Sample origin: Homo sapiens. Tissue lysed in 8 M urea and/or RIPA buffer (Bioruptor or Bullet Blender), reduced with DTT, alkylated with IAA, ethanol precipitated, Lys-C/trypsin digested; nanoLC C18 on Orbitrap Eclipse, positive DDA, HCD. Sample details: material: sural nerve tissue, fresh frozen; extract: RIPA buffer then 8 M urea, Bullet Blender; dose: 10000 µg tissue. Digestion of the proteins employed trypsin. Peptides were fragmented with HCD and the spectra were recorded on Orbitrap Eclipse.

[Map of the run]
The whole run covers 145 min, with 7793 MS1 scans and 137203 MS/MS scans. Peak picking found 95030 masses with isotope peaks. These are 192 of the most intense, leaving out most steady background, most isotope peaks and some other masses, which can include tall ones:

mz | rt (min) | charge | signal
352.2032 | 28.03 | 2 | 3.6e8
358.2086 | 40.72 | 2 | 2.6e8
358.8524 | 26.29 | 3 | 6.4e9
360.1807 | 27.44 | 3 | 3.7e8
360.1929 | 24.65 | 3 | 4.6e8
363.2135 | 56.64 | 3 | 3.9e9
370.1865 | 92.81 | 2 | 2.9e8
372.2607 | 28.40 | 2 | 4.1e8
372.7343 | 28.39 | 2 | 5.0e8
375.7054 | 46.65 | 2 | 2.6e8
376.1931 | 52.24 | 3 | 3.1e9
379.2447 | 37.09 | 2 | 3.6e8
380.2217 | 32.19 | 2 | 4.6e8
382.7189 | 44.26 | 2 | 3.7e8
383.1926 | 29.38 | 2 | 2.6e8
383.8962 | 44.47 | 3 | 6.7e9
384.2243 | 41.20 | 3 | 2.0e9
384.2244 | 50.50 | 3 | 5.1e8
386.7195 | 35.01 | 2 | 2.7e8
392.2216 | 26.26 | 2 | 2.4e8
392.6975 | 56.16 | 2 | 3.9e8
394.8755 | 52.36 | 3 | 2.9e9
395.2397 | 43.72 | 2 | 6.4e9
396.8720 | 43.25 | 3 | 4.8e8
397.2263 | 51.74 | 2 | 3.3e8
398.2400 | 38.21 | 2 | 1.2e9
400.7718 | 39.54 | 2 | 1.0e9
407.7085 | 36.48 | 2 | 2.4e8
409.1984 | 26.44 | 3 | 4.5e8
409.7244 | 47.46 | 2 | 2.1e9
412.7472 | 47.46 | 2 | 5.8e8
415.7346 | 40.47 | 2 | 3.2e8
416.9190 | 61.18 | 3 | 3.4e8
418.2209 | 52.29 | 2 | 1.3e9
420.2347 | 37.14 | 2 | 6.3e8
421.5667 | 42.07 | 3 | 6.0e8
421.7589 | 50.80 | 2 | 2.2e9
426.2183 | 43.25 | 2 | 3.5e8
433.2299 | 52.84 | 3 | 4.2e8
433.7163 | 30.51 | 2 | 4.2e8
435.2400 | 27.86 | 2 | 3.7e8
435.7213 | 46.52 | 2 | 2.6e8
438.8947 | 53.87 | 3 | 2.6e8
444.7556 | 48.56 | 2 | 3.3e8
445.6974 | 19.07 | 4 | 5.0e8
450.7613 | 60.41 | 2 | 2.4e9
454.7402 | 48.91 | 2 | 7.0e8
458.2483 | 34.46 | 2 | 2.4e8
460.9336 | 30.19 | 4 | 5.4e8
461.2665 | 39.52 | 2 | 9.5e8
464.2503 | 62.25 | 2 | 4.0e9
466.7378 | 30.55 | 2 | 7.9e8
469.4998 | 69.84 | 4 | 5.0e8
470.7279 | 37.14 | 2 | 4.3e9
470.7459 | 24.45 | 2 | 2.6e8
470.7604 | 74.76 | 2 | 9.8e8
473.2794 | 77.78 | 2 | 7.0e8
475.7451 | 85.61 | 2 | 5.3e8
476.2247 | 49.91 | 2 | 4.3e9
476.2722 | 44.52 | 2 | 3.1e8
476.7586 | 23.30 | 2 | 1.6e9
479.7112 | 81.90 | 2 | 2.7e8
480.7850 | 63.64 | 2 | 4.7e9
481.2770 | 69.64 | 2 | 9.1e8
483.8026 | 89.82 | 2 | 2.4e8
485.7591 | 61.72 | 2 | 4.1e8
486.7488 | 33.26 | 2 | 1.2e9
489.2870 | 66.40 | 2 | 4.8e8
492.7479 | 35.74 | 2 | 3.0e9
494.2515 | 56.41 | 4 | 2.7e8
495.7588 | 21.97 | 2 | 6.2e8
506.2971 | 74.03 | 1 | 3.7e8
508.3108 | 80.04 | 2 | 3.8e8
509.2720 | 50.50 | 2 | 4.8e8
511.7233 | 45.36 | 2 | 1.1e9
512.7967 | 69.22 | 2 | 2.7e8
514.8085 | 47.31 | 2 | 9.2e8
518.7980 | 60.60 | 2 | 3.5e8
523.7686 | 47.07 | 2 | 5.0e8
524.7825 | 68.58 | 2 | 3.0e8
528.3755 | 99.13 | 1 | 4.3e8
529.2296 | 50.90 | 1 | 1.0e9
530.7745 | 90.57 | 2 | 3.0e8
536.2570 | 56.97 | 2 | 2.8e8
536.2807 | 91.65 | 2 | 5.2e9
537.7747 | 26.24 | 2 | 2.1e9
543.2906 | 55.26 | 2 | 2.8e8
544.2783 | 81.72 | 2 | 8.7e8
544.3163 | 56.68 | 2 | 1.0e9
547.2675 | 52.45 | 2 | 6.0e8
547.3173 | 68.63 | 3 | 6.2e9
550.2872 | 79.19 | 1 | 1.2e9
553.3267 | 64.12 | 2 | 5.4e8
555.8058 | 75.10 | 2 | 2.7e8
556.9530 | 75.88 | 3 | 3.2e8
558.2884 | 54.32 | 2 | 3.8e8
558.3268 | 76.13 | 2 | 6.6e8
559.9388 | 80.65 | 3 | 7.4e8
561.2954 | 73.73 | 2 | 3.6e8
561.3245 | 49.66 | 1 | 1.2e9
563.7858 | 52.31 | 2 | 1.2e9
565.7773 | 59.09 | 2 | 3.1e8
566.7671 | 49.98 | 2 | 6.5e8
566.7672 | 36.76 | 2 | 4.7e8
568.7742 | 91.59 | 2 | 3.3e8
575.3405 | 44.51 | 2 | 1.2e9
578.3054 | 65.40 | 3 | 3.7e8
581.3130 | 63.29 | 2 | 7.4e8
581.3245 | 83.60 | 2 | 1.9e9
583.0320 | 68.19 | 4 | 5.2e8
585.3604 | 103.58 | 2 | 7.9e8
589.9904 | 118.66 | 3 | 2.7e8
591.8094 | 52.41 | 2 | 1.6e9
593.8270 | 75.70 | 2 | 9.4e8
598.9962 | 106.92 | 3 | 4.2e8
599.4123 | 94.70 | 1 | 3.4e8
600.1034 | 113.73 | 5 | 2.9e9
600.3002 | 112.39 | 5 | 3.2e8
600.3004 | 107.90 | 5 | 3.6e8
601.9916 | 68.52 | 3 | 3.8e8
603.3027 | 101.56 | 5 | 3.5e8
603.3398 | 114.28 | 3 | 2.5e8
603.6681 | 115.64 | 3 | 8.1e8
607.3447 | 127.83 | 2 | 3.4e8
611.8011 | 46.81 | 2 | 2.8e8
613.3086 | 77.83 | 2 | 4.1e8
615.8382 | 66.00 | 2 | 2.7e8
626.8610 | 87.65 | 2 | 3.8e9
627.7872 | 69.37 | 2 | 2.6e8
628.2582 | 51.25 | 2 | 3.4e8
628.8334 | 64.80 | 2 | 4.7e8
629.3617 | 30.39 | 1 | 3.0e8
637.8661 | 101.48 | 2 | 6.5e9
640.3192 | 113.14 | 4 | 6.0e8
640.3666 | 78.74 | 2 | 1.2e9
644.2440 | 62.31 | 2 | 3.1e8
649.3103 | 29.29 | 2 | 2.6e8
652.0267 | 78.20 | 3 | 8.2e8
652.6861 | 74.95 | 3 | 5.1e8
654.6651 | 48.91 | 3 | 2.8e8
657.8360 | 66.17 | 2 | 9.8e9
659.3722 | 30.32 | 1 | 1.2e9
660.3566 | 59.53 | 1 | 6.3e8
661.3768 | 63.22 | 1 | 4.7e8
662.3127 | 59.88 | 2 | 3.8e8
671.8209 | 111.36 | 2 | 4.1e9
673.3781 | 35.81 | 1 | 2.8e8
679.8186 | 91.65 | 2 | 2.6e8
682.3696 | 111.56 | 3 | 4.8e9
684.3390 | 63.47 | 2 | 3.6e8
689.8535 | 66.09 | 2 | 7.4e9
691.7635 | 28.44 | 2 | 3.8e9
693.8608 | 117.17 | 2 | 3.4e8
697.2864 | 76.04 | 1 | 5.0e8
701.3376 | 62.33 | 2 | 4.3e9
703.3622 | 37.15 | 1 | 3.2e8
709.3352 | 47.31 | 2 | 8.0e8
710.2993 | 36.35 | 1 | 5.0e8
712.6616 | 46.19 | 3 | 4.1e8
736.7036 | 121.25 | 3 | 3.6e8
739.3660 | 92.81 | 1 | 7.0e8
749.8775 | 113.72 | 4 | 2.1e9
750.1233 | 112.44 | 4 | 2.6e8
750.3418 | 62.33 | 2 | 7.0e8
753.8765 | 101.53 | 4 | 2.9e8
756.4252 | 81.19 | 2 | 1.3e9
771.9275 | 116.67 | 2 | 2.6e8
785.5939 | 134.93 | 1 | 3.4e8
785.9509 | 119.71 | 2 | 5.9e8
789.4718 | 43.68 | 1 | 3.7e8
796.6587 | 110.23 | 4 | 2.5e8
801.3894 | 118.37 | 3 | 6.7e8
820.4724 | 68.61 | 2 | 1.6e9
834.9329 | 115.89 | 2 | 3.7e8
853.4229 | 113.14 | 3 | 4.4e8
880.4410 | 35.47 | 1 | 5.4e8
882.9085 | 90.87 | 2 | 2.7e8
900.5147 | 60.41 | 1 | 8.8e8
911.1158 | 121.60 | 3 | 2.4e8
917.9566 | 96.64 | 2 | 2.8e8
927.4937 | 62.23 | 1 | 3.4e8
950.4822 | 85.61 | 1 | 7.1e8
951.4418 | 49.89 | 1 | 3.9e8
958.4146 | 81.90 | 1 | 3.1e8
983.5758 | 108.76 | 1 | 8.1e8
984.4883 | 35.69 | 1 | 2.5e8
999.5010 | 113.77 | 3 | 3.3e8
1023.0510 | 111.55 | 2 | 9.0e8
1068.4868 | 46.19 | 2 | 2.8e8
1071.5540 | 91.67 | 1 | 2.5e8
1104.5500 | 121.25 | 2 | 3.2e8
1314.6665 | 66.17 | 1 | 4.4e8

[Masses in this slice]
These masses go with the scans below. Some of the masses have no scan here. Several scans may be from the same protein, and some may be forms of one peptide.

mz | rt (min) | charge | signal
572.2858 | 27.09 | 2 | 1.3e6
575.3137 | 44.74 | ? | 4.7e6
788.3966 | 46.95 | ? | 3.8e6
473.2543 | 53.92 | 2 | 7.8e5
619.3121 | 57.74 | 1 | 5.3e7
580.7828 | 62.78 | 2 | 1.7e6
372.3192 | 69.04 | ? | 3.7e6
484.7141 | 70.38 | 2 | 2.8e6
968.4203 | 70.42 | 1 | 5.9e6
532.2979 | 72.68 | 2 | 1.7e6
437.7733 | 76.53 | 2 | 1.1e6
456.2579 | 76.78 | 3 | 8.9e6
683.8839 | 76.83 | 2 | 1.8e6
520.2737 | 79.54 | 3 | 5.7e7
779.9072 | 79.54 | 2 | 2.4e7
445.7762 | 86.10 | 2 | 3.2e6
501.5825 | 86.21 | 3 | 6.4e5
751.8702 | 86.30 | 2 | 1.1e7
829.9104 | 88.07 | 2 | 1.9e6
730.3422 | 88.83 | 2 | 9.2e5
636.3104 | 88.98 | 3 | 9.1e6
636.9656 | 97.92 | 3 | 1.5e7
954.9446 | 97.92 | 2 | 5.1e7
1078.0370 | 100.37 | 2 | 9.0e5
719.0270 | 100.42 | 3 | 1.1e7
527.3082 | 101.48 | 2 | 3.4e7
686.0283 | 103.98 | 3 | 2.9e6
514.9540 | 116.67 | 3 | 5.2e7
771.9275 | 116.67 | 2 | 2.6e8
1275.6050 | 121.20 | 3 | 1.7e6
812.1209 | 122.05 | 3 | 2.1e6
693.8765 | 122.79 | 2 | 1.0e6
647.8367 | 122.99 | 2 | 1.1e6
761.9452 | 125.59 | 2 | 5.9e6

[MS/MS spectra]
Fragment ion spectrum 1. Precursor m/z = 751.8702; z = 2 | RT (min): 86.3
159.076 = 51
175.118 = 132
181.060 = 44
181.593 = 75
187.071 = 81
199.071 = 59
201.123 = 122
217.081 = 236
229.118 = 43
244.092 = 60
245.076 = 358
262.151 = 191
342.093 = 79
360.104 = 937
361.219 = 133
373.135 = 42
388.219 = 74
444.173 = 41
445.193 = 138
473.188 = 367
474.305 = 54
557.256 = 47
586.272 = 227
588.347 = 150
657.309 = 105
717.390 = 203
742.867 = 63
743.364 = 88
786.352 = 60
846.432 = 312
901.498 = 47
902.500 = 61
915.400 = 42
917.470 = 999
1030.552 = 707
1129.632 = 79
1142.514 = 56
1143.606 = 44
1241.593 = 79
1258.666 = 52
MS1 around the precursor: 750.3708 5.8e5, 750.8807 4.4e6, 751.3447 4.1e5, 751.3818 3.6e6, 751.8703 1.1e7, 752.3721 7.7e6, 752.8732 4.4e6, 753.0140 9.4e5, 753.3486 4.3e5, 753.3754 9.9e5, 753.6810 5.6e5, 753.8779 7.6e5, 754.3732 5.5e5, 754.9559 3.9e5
Putative peptide: ESQLQEADLQVDK
Chance of being right: 65%
Next best: ESQQLEADLQVDK 15%
Two adjacent residues could be the other way round.
Source protein: Oligophrenin-1 (OPHN1, O60890), if the peptide is right
Peak labels (best match): 917.470 [y8]; 217.081 [b2]; 586.272 [b5]; 717.390 [y6]; 743.364 [parent-NH3^2+]; 1241.593 [b11]; 742.867 [parent-H2O^2+]; 786.352 [b7]; 199.071 [b2-H2O]; 1142.514 [b10]; 444.173 [internal-QEAD]
Looks chimeric with: DAGEGGLSLAIEGPSK (2+), giving 187.071 [b2]; 244.092 [b3]; 373.135 [b4]; 388.219 [y4]; 901.498 [y9]

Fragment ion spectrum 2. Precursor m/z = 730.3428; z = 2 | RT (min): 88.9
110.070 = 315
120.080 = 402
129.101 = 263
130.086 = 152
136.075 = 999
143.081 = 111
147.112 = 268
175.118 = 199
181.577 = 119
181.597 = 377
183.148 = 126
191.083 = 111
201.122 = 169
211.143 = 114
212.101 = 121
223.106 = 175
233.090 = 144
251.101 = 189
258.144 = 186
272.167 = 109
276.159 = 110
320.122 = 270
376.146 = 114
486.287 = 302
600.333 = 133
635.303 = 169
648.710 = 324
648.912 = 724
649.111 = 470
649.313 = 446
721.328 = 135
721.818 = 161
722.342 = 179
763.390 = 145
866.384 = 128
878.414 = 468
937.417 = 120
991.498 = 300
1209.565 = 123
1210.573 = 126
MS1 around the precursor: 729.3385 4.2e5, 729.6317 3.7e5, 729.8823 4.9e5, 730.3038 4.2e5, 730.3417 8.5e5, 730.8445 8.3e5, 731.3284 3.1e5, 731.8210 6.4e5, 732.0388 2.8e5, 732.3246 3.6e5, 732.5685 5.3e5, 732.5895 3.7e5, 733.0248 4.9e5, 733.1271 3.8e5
Putative peptide: YSSMIDYNPLEK
Chance of being right: 99%
Source protein: Myocilin (MYOC, Q99972)
Peak labels: 136.075 [imm Y]; 878.414 [y7]; 486.287 [y4]; 991.498 [y8]; 320.122 [b3-H2O]; 147.112 [y1]; 129.101 [y1-H2O]; 251.101 [b2]; 258.144 [y2-H2O]; 223.106 [a2]; 721.818 [parent-NH3^2+]; 130.086 [y1-NH3]; 763.390 [y6]; 233.090 [b2-H2O]; 721.328 [parent-H2O^2+]; 600.333 [y5]; 1210.573 [y10 iso1]; 183.148 [internal-PL-CO]; 1209.565 [y10]; 212.101 [internal-NP]; 211.143 [internal-PL]

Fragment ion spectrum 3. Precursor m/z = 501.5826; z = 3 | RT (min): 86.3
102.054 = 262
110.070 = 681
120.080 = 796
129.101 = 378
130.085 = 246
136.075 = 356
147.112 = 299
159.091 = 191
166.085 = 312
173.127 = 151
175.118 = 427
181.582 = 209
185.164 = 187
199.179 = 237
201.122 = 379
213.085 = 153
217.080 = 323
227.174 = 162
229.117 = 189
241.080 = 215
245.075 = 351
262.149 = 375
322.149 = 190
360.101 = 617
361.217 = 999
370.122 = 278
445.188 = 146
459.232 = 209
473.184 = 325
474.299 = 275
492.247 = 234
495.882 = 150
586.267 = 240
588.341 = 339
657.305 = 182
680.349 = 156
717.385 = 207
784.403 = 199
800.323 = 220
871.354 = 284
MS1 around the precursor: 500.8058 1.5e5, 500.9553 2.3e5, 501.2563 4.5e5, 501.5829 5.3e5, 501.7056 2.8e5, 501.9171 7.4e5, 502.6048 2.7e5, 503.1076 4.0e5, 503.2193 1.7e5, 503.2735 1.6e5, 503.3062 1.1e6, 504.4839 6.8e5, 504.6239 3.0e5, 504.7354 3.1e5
Putative peptide: ESQLQEADLQVDK
Chance of being right: 70%
Next best: DLEDKEGEIQAGAK 5%
More than one sequence is compatible with the scan.
Source protein: Oligophrenin-1 (OPHN1, O60890), if the peptide is right
Peak labels (best match): 129.101 [y1-H2O]; 217.080 [b2]; 147.112 [y1]; 102.054 [a1]; 130.085 [y1-NH3]; 459.232 [y8^2+]; 717.385 [y6]

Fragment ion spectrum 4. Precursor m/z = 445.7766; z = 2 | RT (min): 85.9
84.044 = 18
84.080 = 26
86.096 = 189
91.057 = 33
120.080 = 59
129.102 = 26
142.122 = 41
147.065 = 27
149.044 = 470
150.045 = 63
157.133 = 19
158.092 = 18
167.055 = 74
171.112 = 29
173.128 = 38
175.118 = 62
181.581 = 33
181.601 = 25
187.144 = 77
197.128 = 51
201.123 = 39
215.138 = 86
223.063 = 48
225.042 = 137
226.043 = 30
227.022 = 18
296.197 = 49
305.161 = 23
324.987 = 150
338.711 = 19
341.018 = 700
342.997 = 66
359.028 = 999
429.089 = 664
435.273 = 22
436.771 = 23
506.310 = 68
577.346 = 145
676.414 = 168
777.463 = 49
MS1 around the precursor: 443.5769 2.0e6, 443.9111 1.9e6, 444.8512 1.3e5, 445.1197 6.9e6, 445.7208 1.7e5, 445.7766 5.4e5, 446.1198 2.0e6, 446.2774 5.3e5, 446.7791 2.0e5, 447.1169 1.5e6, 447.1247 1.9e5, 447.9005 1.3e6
Putative peptide: LTVAAIFR
Chance of being right: 99%
Source protein: Tubulin beta-2A chain (TUBB2A, Q13885) (or a close relative)
Peak labels: 86.096 [imm L/I]; 676.414 [y6]; 577.346 [y5]; 215.138 [b2]; 187.144 [a2]; 506.310 [y4]; 175.118 [y1]; 120.080 [imm F]; 197.128 [b2-H2O]; 777.463 [y7]; 296.197 [b3-H2O]; 436.771 [parent-H2O^2+]; 305.161 [y2-NH3]; 435.273 [y3]; 338.711 [y6^2+]; 158.092 [y1-NH3]

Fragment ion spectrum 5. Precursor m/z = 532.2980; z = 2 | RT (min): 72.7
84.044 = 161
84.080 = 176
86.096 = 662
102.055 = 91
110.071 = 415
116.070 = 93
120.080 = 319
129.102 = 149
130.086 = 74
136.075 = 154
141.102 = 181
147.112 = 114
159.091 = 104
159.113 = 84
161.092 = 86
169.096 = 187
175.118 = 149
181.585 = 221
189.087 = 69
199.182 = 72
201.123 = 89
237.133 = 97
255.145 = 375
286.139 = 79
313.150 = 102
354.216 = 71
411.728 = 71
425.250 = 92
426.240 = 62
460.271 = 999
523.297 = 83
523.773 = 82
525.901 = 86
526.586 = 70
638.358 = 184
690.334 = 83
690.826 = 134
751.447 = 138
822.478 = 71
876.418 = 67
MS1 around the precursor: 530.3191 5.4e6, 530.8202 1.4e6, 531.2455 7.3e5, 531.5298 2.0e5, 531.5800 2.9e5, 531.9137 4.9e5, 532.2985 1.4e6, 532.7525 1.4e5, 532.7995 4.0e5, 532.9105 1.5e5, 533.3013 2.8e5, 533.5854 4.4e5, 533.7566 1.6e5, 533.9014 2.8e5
Putative peptide: GSPAINVAVHV
Chance of being right: 99%
Source protein: Transthyretin (TTR, P02766)
Peak labels: 460.271 [y9^2+]; 86.096 [imm L/I]; 110.071 [imm H]; 255.145 [y2]; 169.096 [internal-PA]; 638.358 [y6]; 141.102 [internal-PA-CO]; 751.447 [y7]; 313.150 [b4]; 237.133 [y2-H2O]; 425.250 [y4]; 523.297 [parent-H2O^2+]; 354.216 [y3]; 822.478 [y8]; 426.240 [b5]

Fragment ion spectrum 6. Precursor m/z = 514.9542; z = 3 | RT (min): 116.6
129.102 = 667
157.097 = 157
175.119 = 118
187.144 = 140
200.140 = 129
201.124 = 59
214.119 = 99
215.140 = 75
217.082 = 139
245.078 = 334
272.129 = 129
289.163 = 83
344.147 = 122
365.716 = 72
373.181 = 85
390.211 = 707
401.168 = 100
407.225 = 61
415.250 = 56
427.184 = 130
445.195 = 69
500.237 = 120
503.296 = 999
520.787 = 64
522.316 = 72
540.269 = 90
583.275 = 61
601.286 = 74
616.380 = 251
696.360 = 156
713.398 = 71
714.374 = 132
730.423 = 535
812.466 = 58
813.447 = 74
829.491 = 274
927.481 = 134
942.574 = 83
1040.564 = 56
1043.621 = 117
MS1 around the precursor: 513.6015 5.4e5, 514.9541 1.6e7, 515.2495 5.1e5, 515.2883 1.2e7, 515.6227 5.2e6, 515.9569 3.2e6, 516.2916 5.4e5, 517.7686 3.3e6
Putative peptide: GVDEVTIVNILTNR
Chance of being right: 99%
Source protein: Annexin A2 (ANXA2, P07355)
Peak labels: 503.296 [y4]; 390.211 [y3]; 129.102 [a2]; 730.423 [y6]; 245.078 [internal-DE]; 829.491 [y7]; 616.380 [y5]; 157.097 [b2]; 696.360 [b7-H2O]; 187.144 [internal-TI-CO]; 217.082 [internal-DE-CO]; 927.481 [b9]; 714.374 [b7]; 344.147 [internal-VDE]; 500.237 [b5]; 175.119 [y1]; 1043.621 [y9]; 401.168 [b4]; 214.119 [internal-VN]; 373.181 [y3-NH3]; 289.163 [y2]; 942.574 [y8]; 215.140 [internal-TI]; 601.286 [b6]; 365.716 [y6^2+]; 522.316 [y9^2+]; 713.398 [y6-NH3]; 445.195 [internal-DEVT]; 583.275 [b6-H2O]; 201.124 [internal-VT]; 812.466 [y7-NH3]; 415.250 [y7^2+]; 1040.564 [b10]

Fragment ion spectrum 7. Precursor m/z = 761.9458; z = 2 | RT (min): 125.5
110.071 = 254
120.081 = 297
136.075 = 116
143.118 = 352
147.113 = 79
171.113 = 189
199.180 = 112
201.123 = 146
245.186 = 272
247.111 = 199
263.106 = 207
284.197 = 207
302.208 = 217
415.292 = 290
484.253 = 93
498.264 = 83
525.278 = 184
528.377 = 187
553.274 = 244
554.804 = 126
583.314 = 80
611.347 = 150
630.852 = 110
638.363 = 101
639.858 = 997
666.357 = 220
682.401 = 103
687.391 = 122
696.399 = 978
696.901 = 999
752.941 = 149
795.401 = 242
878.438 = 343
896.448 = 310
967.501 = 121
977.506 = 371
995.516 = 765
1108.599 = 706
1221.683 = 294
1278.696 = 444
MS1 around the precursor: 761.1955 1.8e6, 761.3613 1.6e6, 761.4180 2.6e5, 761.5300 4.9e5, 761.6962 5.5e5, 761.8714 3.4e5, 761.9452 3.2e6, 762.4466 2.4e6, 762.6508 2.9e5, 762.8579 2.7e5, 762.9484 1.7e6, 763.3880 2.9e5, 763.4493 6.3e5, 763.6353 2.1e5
Putative peptide: SALSGHLETVILGLL
Chance of being right: 98%
Source protein: Annexin A2 (ANXA2, P07355) (or a close relative)
Peak labels: 696.901 [b14^2+ iso1]; 639.858 [b13^2+]; 696.399 [b14^2+]; 995.516 [b10]; 1108.599 [b11]; 1278.696 [b13]; 977.506 [b10-H2O]; 143.118 [internal-LG-CO]; 878.438 [b9-H2O]; 896.448 [b9]; 1221.683 [b12]; 415.292 [y4]; 245.186 [y2]; 110.071 [imm H]; 553.274 [b6]; 795.401 [b8]; 666.357 [b7]; 302.208 [y3]; 284.197 [y3-H2O]; 171.113 [internal-LG]; 528.377 [y5]; 525.278 [a6]; 611.347 [b12^2+]; 752.941 [parent-H2O^2+]; 201.123 [internal-LS]; 554.804 [b11^2+]; 687.391 [b14-H2O^2+]; 630.852 [b13-H2O^2+]; 638.363 [a7]; 498.264 [b10^2+]

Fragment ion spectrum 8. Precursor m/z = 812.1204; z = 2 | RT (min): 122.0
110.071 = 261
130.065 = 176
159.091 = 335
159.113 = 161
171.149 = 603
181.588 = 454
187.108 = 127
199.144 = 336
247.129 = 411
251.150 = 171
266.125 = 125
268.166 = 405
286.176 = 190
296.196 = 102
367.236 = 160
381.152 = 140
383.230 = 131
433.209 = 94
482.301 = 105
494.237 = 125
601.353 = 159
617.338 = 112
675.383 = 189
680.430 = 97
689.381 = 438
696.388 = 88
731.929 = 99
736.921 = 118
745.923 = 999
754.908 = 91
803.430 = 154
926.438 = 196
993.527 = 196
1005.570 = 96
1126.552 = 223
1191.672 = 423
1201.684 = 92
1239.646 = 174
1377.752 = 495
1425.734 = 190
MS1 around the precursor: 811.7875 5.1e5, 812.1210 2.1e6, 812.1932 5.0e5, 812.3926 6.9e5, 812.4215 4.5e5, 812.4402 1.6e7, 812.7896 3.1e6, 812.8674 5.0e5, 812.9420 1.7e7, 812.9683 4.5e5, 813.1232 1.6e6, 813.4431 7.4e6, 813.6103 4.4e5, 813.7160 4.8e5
Putative peptide: unidentified

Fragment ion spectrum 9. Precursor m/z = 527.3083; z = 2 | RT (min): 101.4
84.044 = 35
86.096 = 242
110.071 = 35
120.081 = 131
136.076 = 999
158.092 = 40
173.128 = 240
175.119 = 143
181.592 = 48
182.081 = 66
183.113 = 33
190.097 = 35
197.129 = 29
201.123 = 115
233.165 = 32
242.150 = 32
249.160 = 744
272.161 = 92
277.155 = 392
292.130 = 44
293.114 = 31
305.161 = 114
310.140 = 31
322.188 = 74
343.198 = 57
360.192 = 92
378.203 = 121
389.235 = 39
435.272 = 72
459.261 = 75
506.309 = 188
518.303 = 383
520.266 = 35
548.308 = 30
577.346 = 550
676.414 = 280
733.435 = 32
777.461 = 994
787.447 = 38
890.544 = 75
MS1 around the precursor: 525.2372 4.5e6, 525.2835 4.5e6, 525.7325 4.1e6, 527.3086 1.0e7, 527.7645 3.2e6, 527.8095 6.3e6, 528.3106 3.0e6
Compared with scan 4, the neutral mass is about 163.06 Da heavier. The peaks in common include scan 4's y1, y3, y4, y5, y6 and y7. Moved by the same mass: scan 4's b2 to 378.203 (b3 here).
Putative peptide: YLTVAAIFR
Chance of being right: 99%
Source protein: Tubulin beta-2A chain (TUBB2A, Q13885) (or a close relative)
Peak labels: 136.076 [imm Y]; 777.461 [y7]; 249.160 [a2]; 577.346 [y5]; 277.155 [b2]; 518.303 [parent-H2O^2+]; 676.414 [y6]; 86.096 [imm L/I]; 173.128 [internal-TV-CO]; 506.309 [y4]; 175.119 [y1]; 120.081 [imm F]; 378.203 [b3]; 201.123 [internal-TV]; 305.161 [y2-NH3]; 272.161 [internal-TVA]; 360.192 [b3-H2O]; 890.544 [y8]; 459.261 [b4-H2O]; 322.188 [y2]; 435.272 [y3]; 343.198 [internal-TVAA]; 158.092 [y1-NH3]; 389.235 [y7^2+]; 183.113 [internal-TV-H2O]; 242.150 [internal-VAA]; 548.308 [b5]

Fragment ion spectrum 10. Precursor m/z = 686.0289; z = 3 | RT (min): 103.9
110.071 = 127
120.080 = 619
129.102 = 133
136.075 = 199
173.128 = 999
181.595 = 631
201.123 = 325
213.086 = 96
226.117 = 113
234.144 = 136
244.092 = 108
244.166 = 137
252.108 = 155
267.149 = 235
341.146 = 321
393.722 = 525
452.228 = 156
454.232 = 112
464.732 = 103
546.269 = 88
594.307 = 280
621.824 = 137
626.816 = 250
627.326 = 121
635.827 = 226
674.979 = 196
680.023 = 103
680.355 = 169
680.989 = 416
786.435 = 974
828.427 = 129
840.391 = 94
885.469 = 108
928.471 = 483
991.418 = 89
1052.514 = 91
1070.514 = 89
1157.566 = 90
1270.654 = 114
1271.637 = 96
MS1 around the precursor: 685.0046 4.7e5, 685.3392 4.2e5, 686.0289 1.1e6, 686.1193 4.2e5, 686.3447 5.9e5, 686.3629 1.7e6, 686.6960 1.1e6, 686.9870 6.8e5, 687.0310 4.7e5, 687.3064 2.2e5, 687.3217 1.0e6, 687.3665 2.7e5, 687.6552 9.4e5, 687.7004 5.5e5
Putative peptide: SLSLGGHVGFDSLPDQLVSK
Chance of being right: 90%
Source protein: Septin-8 (SEPTIN8, Q92599)
Peak labels: 173.128 [a2]; 786.435 [y7]; 120.080 [imm F]; 393.722 [y7^2+]; 928.471 [y18^2+]; 201.123 [b2]; 341.146 [internal-PDQ]; 626.816 [b13-H2O^2+]; 635.827 [b13^2+]; 680.355 [parent-NH3^3+]; 252.108 [internal-GGH]; 234.144 [y2]; 129.102 [y1-H2O]; 828.427 [y16^2+]; 110.071 [imm H]; 1270.654 [b13]; 454.232 [internal-LPDQ]; 244.092 [internal-DQ]; 680.023 [parent-H2O^3+]; 213.086 [internal-PD]; 1052.514 [b11-H2O]; 1157.566 [b12]; 1070.514 [b11]

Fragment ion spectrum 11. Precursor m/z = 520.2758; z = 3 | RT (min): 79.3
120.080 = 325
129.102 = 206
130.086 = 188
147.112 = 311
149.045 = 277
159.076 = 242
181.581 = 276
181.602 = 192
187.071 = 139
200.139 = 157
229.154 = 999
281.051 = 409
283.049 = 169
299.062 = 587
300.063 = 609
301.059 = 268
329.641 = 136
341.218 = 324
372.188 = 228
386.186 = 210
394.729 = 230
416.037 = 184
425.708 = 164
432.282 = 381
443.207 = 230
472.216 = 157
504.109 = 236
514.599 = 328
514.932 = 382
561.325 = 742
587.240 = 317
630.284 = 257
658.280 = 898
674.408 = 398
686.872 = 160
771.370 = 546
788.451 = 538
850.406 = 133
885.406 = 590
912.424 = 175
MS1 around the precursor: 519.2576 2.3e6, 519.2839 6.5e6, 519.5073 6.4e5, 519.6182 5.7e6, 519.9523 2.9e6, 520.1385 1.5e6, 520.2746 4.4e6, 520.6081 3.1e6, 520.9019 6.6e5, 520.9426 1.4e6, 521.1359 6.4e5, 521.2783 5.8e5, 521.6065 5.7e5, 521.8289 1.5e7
Putative peptide: DAERDALNIETAIK
Chance of being right: 99%
Source protein: Annexin A2 (ANXA2, P07355) (or a close relative)
Peak labels: 658.280 [b6]; 561.325 [y5]; 885.406 [b8]; 771.370 [b7]; 788.451 [y7]; 674.408 [y6]; 514.932 [parent-NH3^3+ iso1]; 432.282 [y4]; 514.599 [parent-NH3^3+]; 341.218 [internal-LNI]; 587.240 [b5]; 147.112 [y1]; 630.284 [a6]; 159.076 [a2]; 394.729 [y7^2+]; 443.207 [b8^2+]; 386.186 [b7^2+]; 129.102 [y1-H2O]; 130.086 [y1-NH3]; 686.872 [y12^2+]; 472.216 [b4]; 187.071 [b2]; 329.641 [b6^2+]

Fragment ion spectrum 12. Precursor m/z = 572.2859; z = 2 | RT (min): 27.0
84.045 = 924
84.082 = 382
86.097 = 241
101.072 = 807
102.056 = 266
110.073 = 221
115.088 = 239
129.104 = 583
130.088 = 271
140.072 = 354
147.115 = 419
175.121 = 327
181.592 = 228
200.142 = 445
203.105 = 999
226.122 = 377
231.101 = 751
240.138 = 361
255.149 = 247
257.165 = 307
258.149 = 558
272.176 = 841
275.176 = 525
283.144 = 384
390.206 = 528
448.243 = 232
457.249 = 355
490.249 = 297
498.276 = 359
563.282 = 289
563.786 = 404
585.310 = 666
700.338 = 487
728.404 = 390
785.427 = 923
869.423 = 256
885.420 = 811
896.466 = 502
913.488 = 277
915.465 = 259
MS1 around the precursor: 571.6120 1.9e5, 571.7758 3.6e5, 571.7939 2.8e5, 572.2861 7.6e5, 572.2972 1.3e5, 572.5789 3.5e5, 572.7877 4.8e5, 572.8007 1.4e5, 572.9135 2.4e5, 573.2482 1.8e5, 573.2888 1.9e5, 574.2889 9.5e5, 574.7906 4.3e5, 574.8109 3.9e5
Putative peptide: TEQGPQIDQK
Chance of being right: 99%
Source protein: Retinaldehyde dehydrogenase 3 (ALDH1A3, P47895)
Peak labels: 203.105 [a2]; 84.045 [imm E-H2O]; 785.427 [y7]; 101.072 [imm Q]; 231.101 [b2]; 129.104 [y1-H2O]; 258.149 [y2-NH3]; 390.206 [y3]; 275.176 [y2]; 896.466 [y8-NH3]; 147.115 [y1]; 563.786 [parent-NH3^2+]; 728.404 [y6]; 283.144 [internal-QGP]; 84.082 [imm K-NH3]; 457.249 [y8^2+]; 257.165 [y2-H2O]; 913.488 [y8]; 130.088 [y1-NH3]; 102.056 [imm E]; 86.097 [imm L/I]; 448.243 [y8-H2O^2+]
Looks chimeric with: ASVGQDSPEPR (2+), giving 175.121 [y1]; 272.176 [y2]; 498.276 [y4]; 585.310 [y5]; 700.338 [y6]; 885.420 [y8]

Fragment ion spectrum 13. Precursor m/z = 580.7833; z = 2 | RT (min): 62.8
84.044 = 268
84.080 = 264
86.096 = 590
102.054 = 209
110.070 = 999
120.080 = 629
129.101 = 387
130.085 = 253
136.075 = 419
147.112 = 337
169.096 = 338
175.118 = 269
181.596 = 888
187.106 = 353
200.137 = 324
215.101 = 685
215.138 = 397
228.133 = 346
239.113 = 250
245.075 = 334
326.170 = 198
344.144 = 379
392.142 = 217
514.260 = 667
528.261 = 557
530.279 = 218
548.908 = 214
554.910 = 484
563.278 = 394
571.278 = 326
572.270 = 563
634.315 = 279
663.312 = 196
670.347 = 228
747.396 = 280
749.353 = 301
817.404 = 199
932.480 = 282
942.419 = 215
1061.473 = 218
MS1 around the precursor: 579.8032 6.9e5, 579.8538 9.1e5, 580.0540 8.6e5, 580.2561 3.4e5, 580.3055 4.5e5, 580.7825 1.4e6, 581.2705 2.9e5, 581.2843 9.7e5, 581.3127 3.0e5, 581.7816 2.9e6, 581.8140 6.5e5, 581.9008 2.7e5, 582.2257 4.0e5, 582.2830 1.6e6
Putative peptide: VDEFVTHNLS
Chance of being right: 99%
Source protein: Alcohol dehydrogenase class-3 (ADH5, P11766)
Peak labels: 110.070 [imm H]; 215.101 [b2]; 120.080 [imm F]; 86.096 [imm L/I]; 572.270 [parent-NH3^2+]; 528.261 [b9^2+]; 344.144 [b3]; 187.106 [a2]; 571.278 [y5]; 84.044 [imm E-H2O]; 670.347 [y6]; 1061.473 [y9]; 392.142 [internal-DEF]; 942.419 [b8]; 102.054 [imm E]; 817.404 [y7]

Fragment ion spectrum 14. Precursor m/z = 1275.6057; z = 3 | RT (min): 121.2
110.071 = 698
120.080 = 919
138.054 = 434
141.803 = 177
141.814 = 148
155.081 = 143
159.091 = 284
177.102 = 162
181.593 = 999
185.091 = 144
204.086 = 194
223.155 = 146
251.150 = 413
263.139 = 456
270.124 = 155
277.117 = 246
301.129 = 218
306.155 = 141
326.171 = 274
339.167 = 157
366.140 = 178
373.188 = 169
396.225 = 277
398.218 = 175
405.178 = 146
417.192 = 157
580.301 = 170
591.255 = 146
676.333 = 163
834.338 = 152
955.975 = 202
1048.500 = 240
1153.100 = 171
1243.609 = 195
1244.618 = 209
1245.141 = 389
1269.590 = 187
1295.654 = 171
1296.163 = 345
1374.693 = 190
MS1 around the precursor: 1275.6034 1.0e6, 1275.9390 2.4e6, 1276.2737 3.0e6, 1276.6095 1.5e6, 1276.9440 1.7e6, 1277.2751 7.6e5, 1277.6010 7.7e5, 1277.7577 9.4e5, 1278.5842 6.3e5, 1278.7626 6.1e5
Putative peptide: AGFEWNEDGAGTTPSPGLQPAHLTFPLDYHLNQPF
Chance of being right: 90%
Source protein: Pigment epithelium-derived factor (SERPINF1, P36955)
Peak labels: 120.080 [imm F]; 110.071 [imm H]; 263.139 [y2]; 1245.141 [y22^2+]; 1296.163 [y23^2+ iso1]; 159.091 [imm W]; 396.225 [internal-PGLQ]; 326.171 [internal-PLD]; 1244.618 [y10 iso1]; 1243.609 [y10]; 1374.693 [y25^2+]; 1269.590 [parent-H2O^3+]; 1153.100 [y20^2+]; 1295.654 [y23^2+]; 373.188 [y3-H2O]; 339.167 [internal-PSPG]; 834.338 [b7]; 591.255 [b5]; 405.178 [b4]; 306.155 [internal-PAH]

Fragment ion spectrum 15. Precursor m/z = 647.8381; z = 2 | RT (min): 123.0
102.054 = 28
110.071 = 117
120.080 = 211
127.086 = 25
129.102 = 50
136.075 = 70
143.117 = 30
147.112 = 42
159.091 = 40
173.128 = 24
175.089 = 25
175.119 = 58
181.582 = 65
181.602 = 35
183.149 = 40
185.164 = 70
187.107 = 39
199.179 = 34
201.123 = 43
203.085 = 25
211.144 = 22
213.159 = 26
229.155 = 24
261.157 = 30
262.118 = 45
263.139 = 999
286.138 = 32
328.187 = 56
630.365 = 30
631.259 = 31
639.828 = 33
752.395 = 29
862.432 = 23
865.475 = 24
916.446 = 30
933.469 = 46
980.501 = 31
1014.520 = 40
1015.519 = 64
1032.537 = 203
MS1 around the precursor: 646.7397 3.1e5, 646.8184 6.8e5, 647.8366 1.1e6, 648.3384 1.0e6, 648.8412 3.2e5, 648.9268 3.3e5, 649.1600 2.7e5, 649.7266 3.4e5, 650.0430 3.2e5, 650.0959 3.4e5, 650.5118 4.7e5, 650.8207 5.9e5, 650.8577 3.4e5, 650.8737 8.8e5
Putative peptide: VLDVSNSFAVPF
Chance of being right: 80%
Source protein: 26S proteasome non-ATPase regulatory subunit 7 (PSMD7, P51665), if the peptide is right
Peak labels: 263.139 [y2]; 120.080 [imm F]; 1032.537 [b10]; 185.164 [a2]; 1015.519 [b10-NH3]; 328.187 [b3]; 933.469 [b9]; 1014.520 [b10-H2O]; 187.107 [internal-VS]; 916.446 [b9-NH3]; 213.159 [b2]; 862.432 [b8]

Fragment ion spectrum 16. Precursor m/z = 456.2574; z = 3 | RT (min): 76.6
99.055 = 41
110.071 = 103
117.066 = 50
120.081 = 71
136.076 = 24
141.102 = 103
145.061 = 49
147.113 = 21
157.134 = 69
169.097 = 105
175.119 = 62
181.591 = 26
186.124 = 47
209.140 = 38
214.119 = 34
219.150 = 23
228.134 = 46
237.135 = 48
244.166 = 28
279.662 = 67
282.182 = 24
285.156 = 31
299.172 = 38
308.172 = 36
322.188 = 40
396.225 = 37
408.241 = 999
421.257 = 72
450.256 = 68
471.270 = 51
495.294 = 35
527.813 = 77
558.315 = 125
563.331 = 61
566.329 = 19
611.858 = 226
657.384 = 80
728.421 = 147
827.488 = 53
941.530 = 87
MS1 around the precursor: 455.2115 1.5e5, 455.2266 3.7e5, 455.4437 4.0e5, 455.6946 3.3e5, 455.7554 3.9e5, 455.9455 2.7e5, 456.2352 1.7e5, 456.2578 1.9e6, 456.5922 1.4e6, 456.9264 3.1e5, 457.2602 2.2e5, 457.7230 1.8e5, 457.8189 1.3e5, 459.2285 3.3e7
Compared with scan 5, the neutral mass is about 303.17 Da heavier. Moved by the same mass, divided by the ion's charge: that scan's y2 to 558.315 (y4 here), y3 to 657.384 (y5 here), y4 to 728.421 (y6 here), y6 to 941.530 (y8 here), y9^2+ to 611.858 (y11^2+ here).
Putative peptide: GSPAINVAVHVFR
Chance of being right: 99%
Source protein: Transthyretin (TTR, P02766)
Peak labels: 408.241 [y11^3+]; 611.858 [y11^2+]; 728.421 [y6]; 558.315 [y4]; 169.097 [internal-PA]; 141.102 [internal-PA-CO]; 110.071 [imm H]; 941.530 [y8]; 657.384 [y5]; 527.813 [y9^2+]; 421.257 [y3]; 120.081 [imm F]; 450.256 [parent-H2O^3+]; 279.662 [y4^2+]; 175.119 [y1]; 563.331 [y10^2+]; 827.488 [y7]; 471.270 [y8^2+]; 117.066 [a2]; 145.061 [b2]; 237.135 [internal-VH]; 228.134 [internal-IN]; 322.188 [y2]; 209.140 [internal-VH-CO]; 299.172 [internal-AIN]; 396.225 [internal-PAIN]; 308.172 [internal-AVH]; 495.294 [internal-PAINV]; 214.119 [a3]; 285.156 [internal-NVA]; 282.182 [internal-PAI]; 566.329 [internal-PAINVA]

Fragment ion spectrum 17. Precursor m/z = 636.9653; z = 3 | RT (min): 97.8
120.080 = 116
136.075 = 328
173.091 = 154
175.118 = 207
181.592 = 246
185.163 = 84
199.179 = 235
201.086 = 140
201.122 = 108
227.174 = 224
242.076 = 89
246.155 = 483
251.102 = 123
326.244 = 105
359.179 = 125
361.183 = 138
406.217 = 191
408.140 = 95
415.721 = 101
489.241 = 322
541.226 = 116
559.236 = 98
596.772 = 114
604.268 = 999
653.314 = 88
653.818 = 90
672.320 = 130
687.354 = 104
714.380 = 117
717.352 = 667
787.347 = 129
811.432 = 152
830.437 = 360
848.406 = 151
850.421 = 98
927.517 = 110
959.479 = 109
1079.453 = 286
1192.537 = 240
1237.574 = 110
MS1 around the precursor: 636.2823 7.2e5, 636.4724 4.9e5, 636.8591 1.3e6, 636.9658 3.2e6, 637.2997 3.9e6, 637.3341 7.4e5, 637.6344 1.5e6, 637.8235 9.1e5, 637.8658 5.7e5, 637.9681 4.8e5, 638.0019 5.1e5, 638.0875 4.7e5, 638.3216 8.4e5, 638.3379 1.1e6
Putative peptide: AEDGSVIDYELIDQDAR
Chance of being right: 99%
Source protein: Annexin A2 (ANXA2, P07355)
Peak labels: 604.268 [y5]; 717.352 [y6]; 246.155 [y2]; 830.437 [y7]; 136.075 [imm Y]; 489.241 [y4]; 1079.453 [b10]; 1192.537 [b11]; 199.179 [internal-LI-CO]; 227.174 [internal-LI]; 175.118 [y1]; 173.091 [a2]; 201.086 [b2]; 361.183 [y3]; 672.320 [b7]; 787.347 [b8]; 359.179 [y6^2+]; 541.226 [b6-H2O]; 1237.574 [y10]; 959.479 [y8]; 415.721 [y7^2+]; 559.236 [b6]; 408.140 [internal-DYE]

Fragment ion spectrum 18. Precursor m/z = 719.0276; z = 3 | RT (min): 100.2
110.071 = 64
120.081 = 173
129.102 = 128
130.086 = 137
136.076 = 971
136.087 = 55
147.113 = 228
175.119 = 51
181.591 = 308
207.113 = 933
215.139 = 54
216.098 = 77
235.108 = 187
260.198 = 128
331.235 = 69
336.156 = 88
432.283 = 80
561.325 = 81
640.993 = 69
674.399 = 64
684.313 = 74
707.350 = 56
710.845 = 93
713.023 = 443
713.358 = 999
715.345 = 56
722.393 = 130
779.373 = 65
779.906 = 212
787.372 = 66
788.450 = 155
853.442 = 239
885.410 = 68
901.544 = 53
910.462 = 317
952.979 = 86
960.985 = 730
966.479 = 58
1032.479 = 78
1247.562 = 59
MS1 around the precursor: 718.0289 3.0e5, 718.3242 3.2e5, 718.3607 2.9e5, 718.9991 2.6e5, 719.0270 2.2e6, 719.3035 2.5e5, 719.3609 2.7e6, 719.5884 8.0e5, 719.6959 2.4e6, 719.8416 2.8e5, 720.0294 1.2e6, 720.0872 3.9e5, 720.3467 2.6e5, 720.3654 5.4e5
Relative to scan 11, this peptide measures about 596.26 Da heavier. Shared peaks include scan 11's y1, y4, y5 and y7. Moved by the same mass, divided by the ion's charge: that scan's b7^2+ to 684.313 (b12^2+ here).
Putative peptide: AYTNFDAERDALNIETAIK
Chance of being right: 99%
Source protein: Annexin A2 (ANXA2, P07355) (or a close relative)
Peak labels: 713.358 [parent-NH3^3+]; 136.076 [imm Y]; 207.113 [a2]; 960.985 [y17^2+]; 713.023 [parent-H2O^3+]; 910.462 [y16^2+]; 853.442 [y15^2+]; 147.113 [y1]; 779.906 [y14^2+]; 235.108 [b2]; 120.081 [imm F]; 788.450 [y7]; 130.086 [y1-NH3]; 722.393 [y13^2+]; 260.198 [y2]; 129.102 [y1-H2O]; 336.156 [b3]; 561.325 [y5]; 432.283 [y4]; 216.098 [internal-TN]; 684.313 [b12^2+]; 640.993 [y17^3+]; 331.235 [y3]

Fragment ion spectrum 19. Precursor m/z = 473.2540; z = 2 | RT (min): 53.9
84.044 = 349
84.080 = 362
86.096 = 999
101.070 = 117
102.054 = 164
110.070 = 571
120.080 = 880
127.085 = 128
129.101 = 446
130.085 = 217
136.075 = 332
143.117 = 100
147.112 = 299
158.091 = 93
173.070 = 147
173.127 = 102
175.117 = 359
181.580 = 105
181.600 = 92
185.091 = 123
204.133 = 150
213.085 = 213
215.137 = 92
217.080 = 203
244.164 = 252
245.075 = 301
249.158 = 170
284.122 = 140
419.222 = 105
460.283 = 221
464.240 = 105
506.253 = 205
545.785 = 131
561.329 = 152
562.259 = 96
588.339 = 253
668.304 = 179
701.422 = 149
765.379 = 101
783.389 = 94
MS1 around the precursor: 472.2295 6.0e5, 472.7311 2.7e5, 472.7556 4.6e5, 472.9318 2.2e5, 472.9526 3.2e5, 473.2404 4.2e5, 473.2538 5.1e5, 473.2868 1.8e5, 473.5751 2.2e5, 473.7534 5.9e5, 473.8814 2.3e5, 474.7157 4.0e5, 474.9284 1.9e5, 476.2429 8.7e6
Putative peptide: DELQTALR
Chance of being right: 99%
Source protein: Myosin phosphatase Rho-interacting protein (MPRIP, Q6WCQ1)
Peak labels: 86.096 [imm L/I]; 175.117 [y1]; 84.044 [imm E-H2O]; 245.075 [b2]; 588.339 [y5]; 460.283 [y4]; 217.080 [a2]; 102.054 [imm E]; 701.422 [y6]; 101.070 [imm Q]; 464.240 [parent-H2O^2+]; 158.091 [y1-NH3]

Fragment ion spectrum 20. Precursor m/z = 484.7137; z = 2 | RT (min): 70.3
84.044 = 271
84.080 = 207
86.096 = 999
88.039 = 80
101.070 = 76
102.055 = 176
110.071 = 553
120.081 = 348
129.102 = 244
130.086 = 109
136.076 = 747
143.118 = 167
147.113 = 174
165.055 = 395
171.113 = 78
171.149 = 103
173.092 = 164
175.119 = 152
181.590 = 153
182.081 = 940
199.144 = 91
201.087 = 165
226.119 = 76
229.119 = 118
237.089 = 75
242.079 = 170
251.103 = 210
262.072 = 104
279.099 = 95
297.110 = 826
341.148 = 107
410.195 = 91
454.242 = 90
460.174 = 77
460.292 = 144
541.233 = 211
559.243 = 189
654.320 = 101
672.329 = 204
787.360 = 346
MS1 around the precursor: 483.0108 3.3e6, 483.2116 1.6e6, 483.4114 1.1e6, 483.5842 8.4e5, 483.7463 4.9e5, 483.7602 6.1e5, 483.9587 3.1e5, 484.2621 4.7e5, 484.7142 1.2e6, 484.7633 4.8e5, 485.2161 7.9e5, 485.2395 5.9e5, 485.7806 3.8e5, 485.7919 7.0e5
Relative to scan 17, this peptide measures about 940.46 Da lighter. The peaks in common include that scan's b2, b6, b7 and b8. Moved by the same mass: that scan's y10 to 297.110 (y2 here).
Putative peptide: AEDGSVIDY
Chance of being right: 99%
Source protein: Annexin A2 (ANXA2, P07355) (or a close relative)
Peak labels: 86.096 [imm L/I]; 182.081 [y1]; 297.110 [y2]; 136.076 [imm Y]; 787.360 [b8]; 84.044 [imm E-H2O]; 541.233 [b6-H2O]; 672.329 [b7]; 559.243 [b6]; 102.055 [imm E]; 201.087 [b2]; 173.092 [a2]; 229.119 [internal-ID]; 654.320 [b7-H2O]; 279.099 [y2-H2O]; 410.195 [y3]; 88.039 [imm D]; 460.174 [b5]

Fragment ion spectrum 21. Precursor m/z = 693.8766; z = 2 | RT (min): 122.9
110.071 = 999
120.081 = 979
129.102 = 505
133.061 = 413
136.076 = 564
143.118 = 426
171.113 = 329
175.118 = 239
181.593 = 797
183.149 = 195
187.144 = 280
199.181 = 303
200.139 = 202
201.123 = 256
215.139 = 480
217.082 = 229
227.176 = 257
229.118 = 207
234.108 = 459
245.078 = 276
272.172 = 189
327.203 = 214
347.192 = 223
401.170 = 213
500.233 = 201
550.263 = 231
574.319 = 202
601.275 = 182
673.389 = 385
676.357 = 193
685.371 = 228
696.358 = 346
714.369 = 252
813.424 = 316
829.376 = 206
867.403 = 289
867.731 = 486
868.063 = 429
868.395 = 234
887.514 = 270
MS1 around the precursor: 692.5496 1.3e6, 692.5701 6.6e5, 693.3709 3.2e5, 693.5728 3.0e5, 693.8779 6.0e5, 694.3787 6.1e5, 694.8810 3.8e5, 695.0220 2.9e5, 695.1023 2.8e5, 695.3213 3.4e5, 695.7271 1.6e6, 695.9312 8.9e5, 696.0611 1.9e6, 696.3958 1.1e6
Against scan 6, the neutral mass is about 156.10 Da lighter. Recurring here: scan 6's b4, b5, b6 and b7. Moved by the same mass: that scan's y2 to 133.061 (y1 here), y3 to 234.108 (y2 here), y4 to 347.192 (y3 here), y6 to 574.319 (y5 here), y7 to 673.389 (y6 here).
Putative peptide: GVDEVTIVNILTN
Chance of being right: 99%
Source protein: Annexin A2 (ANXA2, P07355)
Peak labels: 129.102 [a2]; 234.108 [y2]; 133.061 [y1]; 673.389 [y6]; 696.358 [b7-H2O]; 813.424 [b8]; 887.514 [y8]; 714.369 [b7]; 217.082 [y2-NH3]; 685.371 [parent-NH3^2+]; 347.192 [y3]; 327.203 [internal-IVN]; 401.170 [b4]; 574.319 [y5]; 500.233 [b5]; 601.275 [b6]

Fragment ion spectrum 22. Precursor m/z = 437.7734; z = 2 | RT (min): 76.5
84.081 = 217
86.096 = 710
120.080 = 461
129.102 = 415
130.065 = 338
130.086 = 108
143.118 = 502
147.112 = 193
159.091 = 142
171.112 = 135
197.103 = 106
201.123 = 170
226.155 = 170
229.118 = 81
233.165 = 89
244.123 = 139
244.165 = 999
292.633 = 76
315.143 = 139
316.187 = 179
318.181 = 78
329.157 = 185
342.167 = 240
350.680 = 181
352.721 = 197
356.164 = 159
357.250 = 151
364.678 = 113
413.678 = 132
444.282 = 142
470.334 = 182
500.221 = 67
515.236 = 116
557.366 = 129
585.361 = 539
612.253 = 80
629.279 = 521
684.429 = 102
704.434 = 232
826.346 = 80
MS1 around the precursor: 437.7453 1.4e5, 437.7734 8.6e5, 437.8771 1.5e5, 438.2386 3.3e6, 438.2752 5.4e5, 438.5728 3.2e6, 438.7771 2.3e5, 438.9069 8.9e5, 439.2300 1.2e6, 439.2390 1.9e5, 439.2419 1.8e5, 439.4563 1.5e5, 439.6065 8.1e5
Putative peptide: GLFIKPTV
Chance of being right: 95%
Source protein: Retinaldehyde dehydrogenase 3 (ALDH1A3, P47895)
Peak labels: 86.096 [imm L/I]; 143.118 [a2]; 120.080 [imm F]; 704.434 [y6]; 84.081 [imm K-NH3]; 352.721 [y6^2+]; 316.187 [y3]; 201.123 [y2-H2O]; 444.282 [y4]; 171.112 [b2]; 557.366 [y5]; 318.181 [b3]

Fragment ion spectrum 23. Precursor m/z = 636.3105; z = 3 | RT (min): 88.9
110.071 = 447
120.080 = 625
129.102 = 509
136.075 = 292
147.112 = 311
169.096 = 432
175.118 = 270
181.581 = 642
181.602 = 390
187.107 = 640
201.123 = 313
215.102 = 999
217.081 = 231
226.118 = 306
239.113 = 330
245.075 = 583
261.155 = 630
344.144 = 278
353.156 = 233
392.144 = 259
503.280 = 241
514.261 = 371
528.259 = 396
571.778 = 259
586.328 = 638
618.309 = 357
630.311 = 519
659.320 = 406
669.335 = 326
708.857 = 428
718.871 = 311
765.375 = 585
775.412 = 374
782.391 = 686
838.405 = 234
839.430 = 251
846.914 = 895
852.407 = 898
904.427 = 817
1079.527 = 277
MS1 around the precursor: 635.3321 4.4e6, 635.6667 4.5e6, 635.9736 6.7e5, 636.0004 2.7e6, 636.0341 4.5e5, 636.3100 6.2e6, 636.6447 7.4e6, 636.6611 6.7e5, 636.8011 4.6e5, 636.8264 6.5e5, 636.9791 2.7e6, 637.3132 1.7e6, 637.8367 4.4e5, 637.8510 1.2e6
Relative to scan 13, this peptide measures about 746.36 Da heavier. Recurring here: that scan's b2, b3 and b9^2+.
Putative peptide: VDEFVTHNLSFDEINK
Chance of being right: 99%
Source protein: Alcohol dehydrogenase class-3 (ADH5, P11766)
Peak labels: 215.102 [b2]; 852.407 [y7]; 846.914 [y14^2+]; 904.427 [y15^2+]; 782.391 [y13^2+]; 187.107 [a2]; 261.155 [y2]; 120.080 [imm F]; 765.375 [y6]; 245.075 [internal-DE]; 630.311 [parent-H2O^3+]; 129.102 [y1-H2O]; 110.071 [imm H]; 708.857 [y12^2+]; 659.320 [y11^2+]; 528.259 [b9^2+]; 618.309 [y5]; 239.113 [internal-TH]; 201.123 [internal-VT]; 147.112 [y1]; 344.144 [b3]; 1079.527 [y9]; 392.144 [internal-DEF]; 571.778 [b10^2+]; 503.280 [y4]; 838.405 [y14-NH3^2+]; 353.156 [internal-THN]; 217.081 [internal-DE-CO]

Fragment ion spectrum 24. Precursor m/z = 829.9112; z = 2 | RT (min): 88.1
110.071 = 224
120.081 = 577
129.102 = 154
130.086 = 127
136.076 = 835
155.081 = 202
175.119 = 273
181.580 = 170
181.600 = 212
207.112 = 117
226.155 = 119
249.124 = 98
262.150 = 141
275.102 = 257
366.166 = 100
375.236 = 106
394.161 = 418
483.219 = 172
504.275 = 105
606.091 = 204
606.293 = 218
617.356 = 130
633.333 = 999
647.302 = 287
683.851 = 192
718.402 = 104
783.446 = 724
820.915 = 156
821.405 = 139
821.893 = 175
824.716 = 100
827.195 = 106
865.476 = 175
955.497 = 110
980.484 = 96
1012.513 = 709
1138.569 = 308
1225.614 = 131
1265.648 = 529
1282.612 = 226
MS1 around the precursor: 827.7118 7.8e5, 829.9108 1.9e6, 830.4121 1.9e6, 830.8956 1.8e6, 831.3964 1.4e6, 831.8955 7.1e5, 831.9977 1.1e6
Putative peptide: [Acetyl]-SYTPGVGGDPAQLAQR
Chance of being right: 90%
Source protein: Syntaxin-7 (STX7, O15400)
Peak labels: 633.333 [y13^2+]; 136.076 [imm Y]; 783.446 [y7]; 1012.513 [y10]; 1265.648 [y13]; 394.161 [b3]; 647.302 [b6]; 175.119 [y1]; 275.102 [b2-H2O]; 155.081 [internal-PG]; 683.851 [y14^2+]; 483.219 [internal-PGVGGD]; 820.915 [parent-H2O^2+]; 821.405 [parent-NH3^2+]; 955.497 [y9]; 366.166 [a3]

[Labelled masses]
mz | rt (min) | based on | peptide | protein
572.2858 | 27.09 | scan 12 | TEQGPQIDQK | ALDH1A3
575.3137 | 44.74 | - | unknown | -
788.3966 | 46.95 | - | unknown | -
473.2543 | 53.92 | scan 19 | DELQTALR | MPRIP
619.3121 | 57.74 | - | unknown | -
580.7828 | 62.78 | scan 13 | VDEFVTHNLS | ADH5
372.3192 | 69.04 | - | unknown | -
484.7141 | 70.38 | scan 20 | AEDGSVIDY | ANXA2 (or a close relative)
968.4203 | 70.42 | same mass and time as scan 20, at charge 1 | AEDGSVIDY | ANXA2 (or a close relative)
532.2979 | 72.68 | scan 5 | GSPAINVAVHV | TTR
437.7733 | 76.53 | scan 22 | GLFIKPTV | ALDH1A3
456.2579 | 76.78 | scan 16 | GSPAINVAVHVFR | TTR
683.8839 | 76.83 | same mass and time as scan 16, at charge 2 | GSPAINVAVHVFR | TTR
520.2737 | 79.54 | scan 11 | DAERDALNIETAIK | ANXA2 (or a close relative)
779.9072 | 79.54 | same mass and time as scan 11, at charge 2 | DAERDALNIETAIK | ANXA2 (or a close relative)
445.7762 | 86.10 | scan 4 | LTVAAIFR | TUBB2A (or a close relative)
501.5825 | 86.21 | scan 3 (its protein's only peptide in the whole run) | ESQLQEADLQVDK (uncertain) | OPHN1, if the peptide is right (rests on one peptide)
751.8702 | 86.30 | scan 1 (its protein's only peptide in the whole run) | ESQLQEADLQVDK (uncertain) | OPHN1, if the peptide is right (rests on one peptide)
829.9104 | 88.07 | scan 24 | [Acetyl]-SYTPGVGGDPAQLAQR | STX7
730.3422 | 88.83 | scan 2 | YSSMIDYNPLEK | MYOC
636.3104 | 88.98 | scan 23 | VDEFVTHNLSFDEINK | ADH5
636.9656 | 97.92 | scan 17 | AEDGSVIDYELIDQDAR | ANXA2
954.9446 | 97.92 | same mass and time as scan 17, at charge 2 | AEDGSVIDYELIDQDAR | ANXA2
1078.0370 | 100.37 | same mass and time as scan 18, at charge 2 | AYTNFDAERDALNIETAIK | ANXA2 (or a close relative)
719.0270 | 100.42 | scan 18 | AYTNFDAERDALNIETAIK | ANXA2 (or a close relative)
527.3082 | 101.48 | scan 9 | YLTVAAIFR | TUBB2A (or a close relative)
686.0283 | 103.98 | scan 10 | SLSLGGHVGFDSLPDQLVSK | SEPTIN8
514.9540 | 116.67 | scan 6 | GVDEVTIVNILTNR | ANXA2
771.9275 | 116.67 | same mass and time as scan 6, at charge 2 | GVDEVTIVNILTNR | ANXA2
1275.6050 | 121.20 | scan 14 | AGFEWNEDGAGTTPSPGLQPAHLTFPLDYHLNQPF | SERPINF1
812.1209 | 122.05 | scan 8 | unknown | -
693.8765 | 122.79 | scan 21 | GVDEVTIVNILTN | ANXA2
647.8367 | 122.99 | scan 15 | VLDVSNSFAVPF (uncertain) | PSMD7, if the peptide is right
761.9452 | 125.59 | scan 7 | SALSGHLETVILGLL | ANXA2 (or a close relative)

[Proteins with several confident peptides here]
- Scans 4 and 9: 2 peptides of Tubulin beta-2A chain (TUBB2A, Q13885). These scans cover residues 310-318 of its 445 residues. Each could also come from a close relative.
- Scans 5 and 16: 2 peptides of Transthyretin (TTR, P02766). These scans cover residues 42-54 of its 147 residues.
- Scans 6, 7, 11, 17, 18, 20 and 21: 7 peptides of Annexin A2 (ANXA2, P07355). These scans cover residues 29-47, 50-63, 89-103 and 180-196 of its 339 residues. 4 of the peptides could also come from a close relative.
- Scans 12 and 22: 2 peptides of Retinaldehyde dehydrogenase 3 (ALDH1A3, P47895). These scans cover residues 351-360 and 390-397 of its 512 residues.
- Scans 13 and 23: 2 peptides of Alcohol dehydrogenase class-3 (ADH5, P11766). These scans cover residues 342-357 of its 374 residues.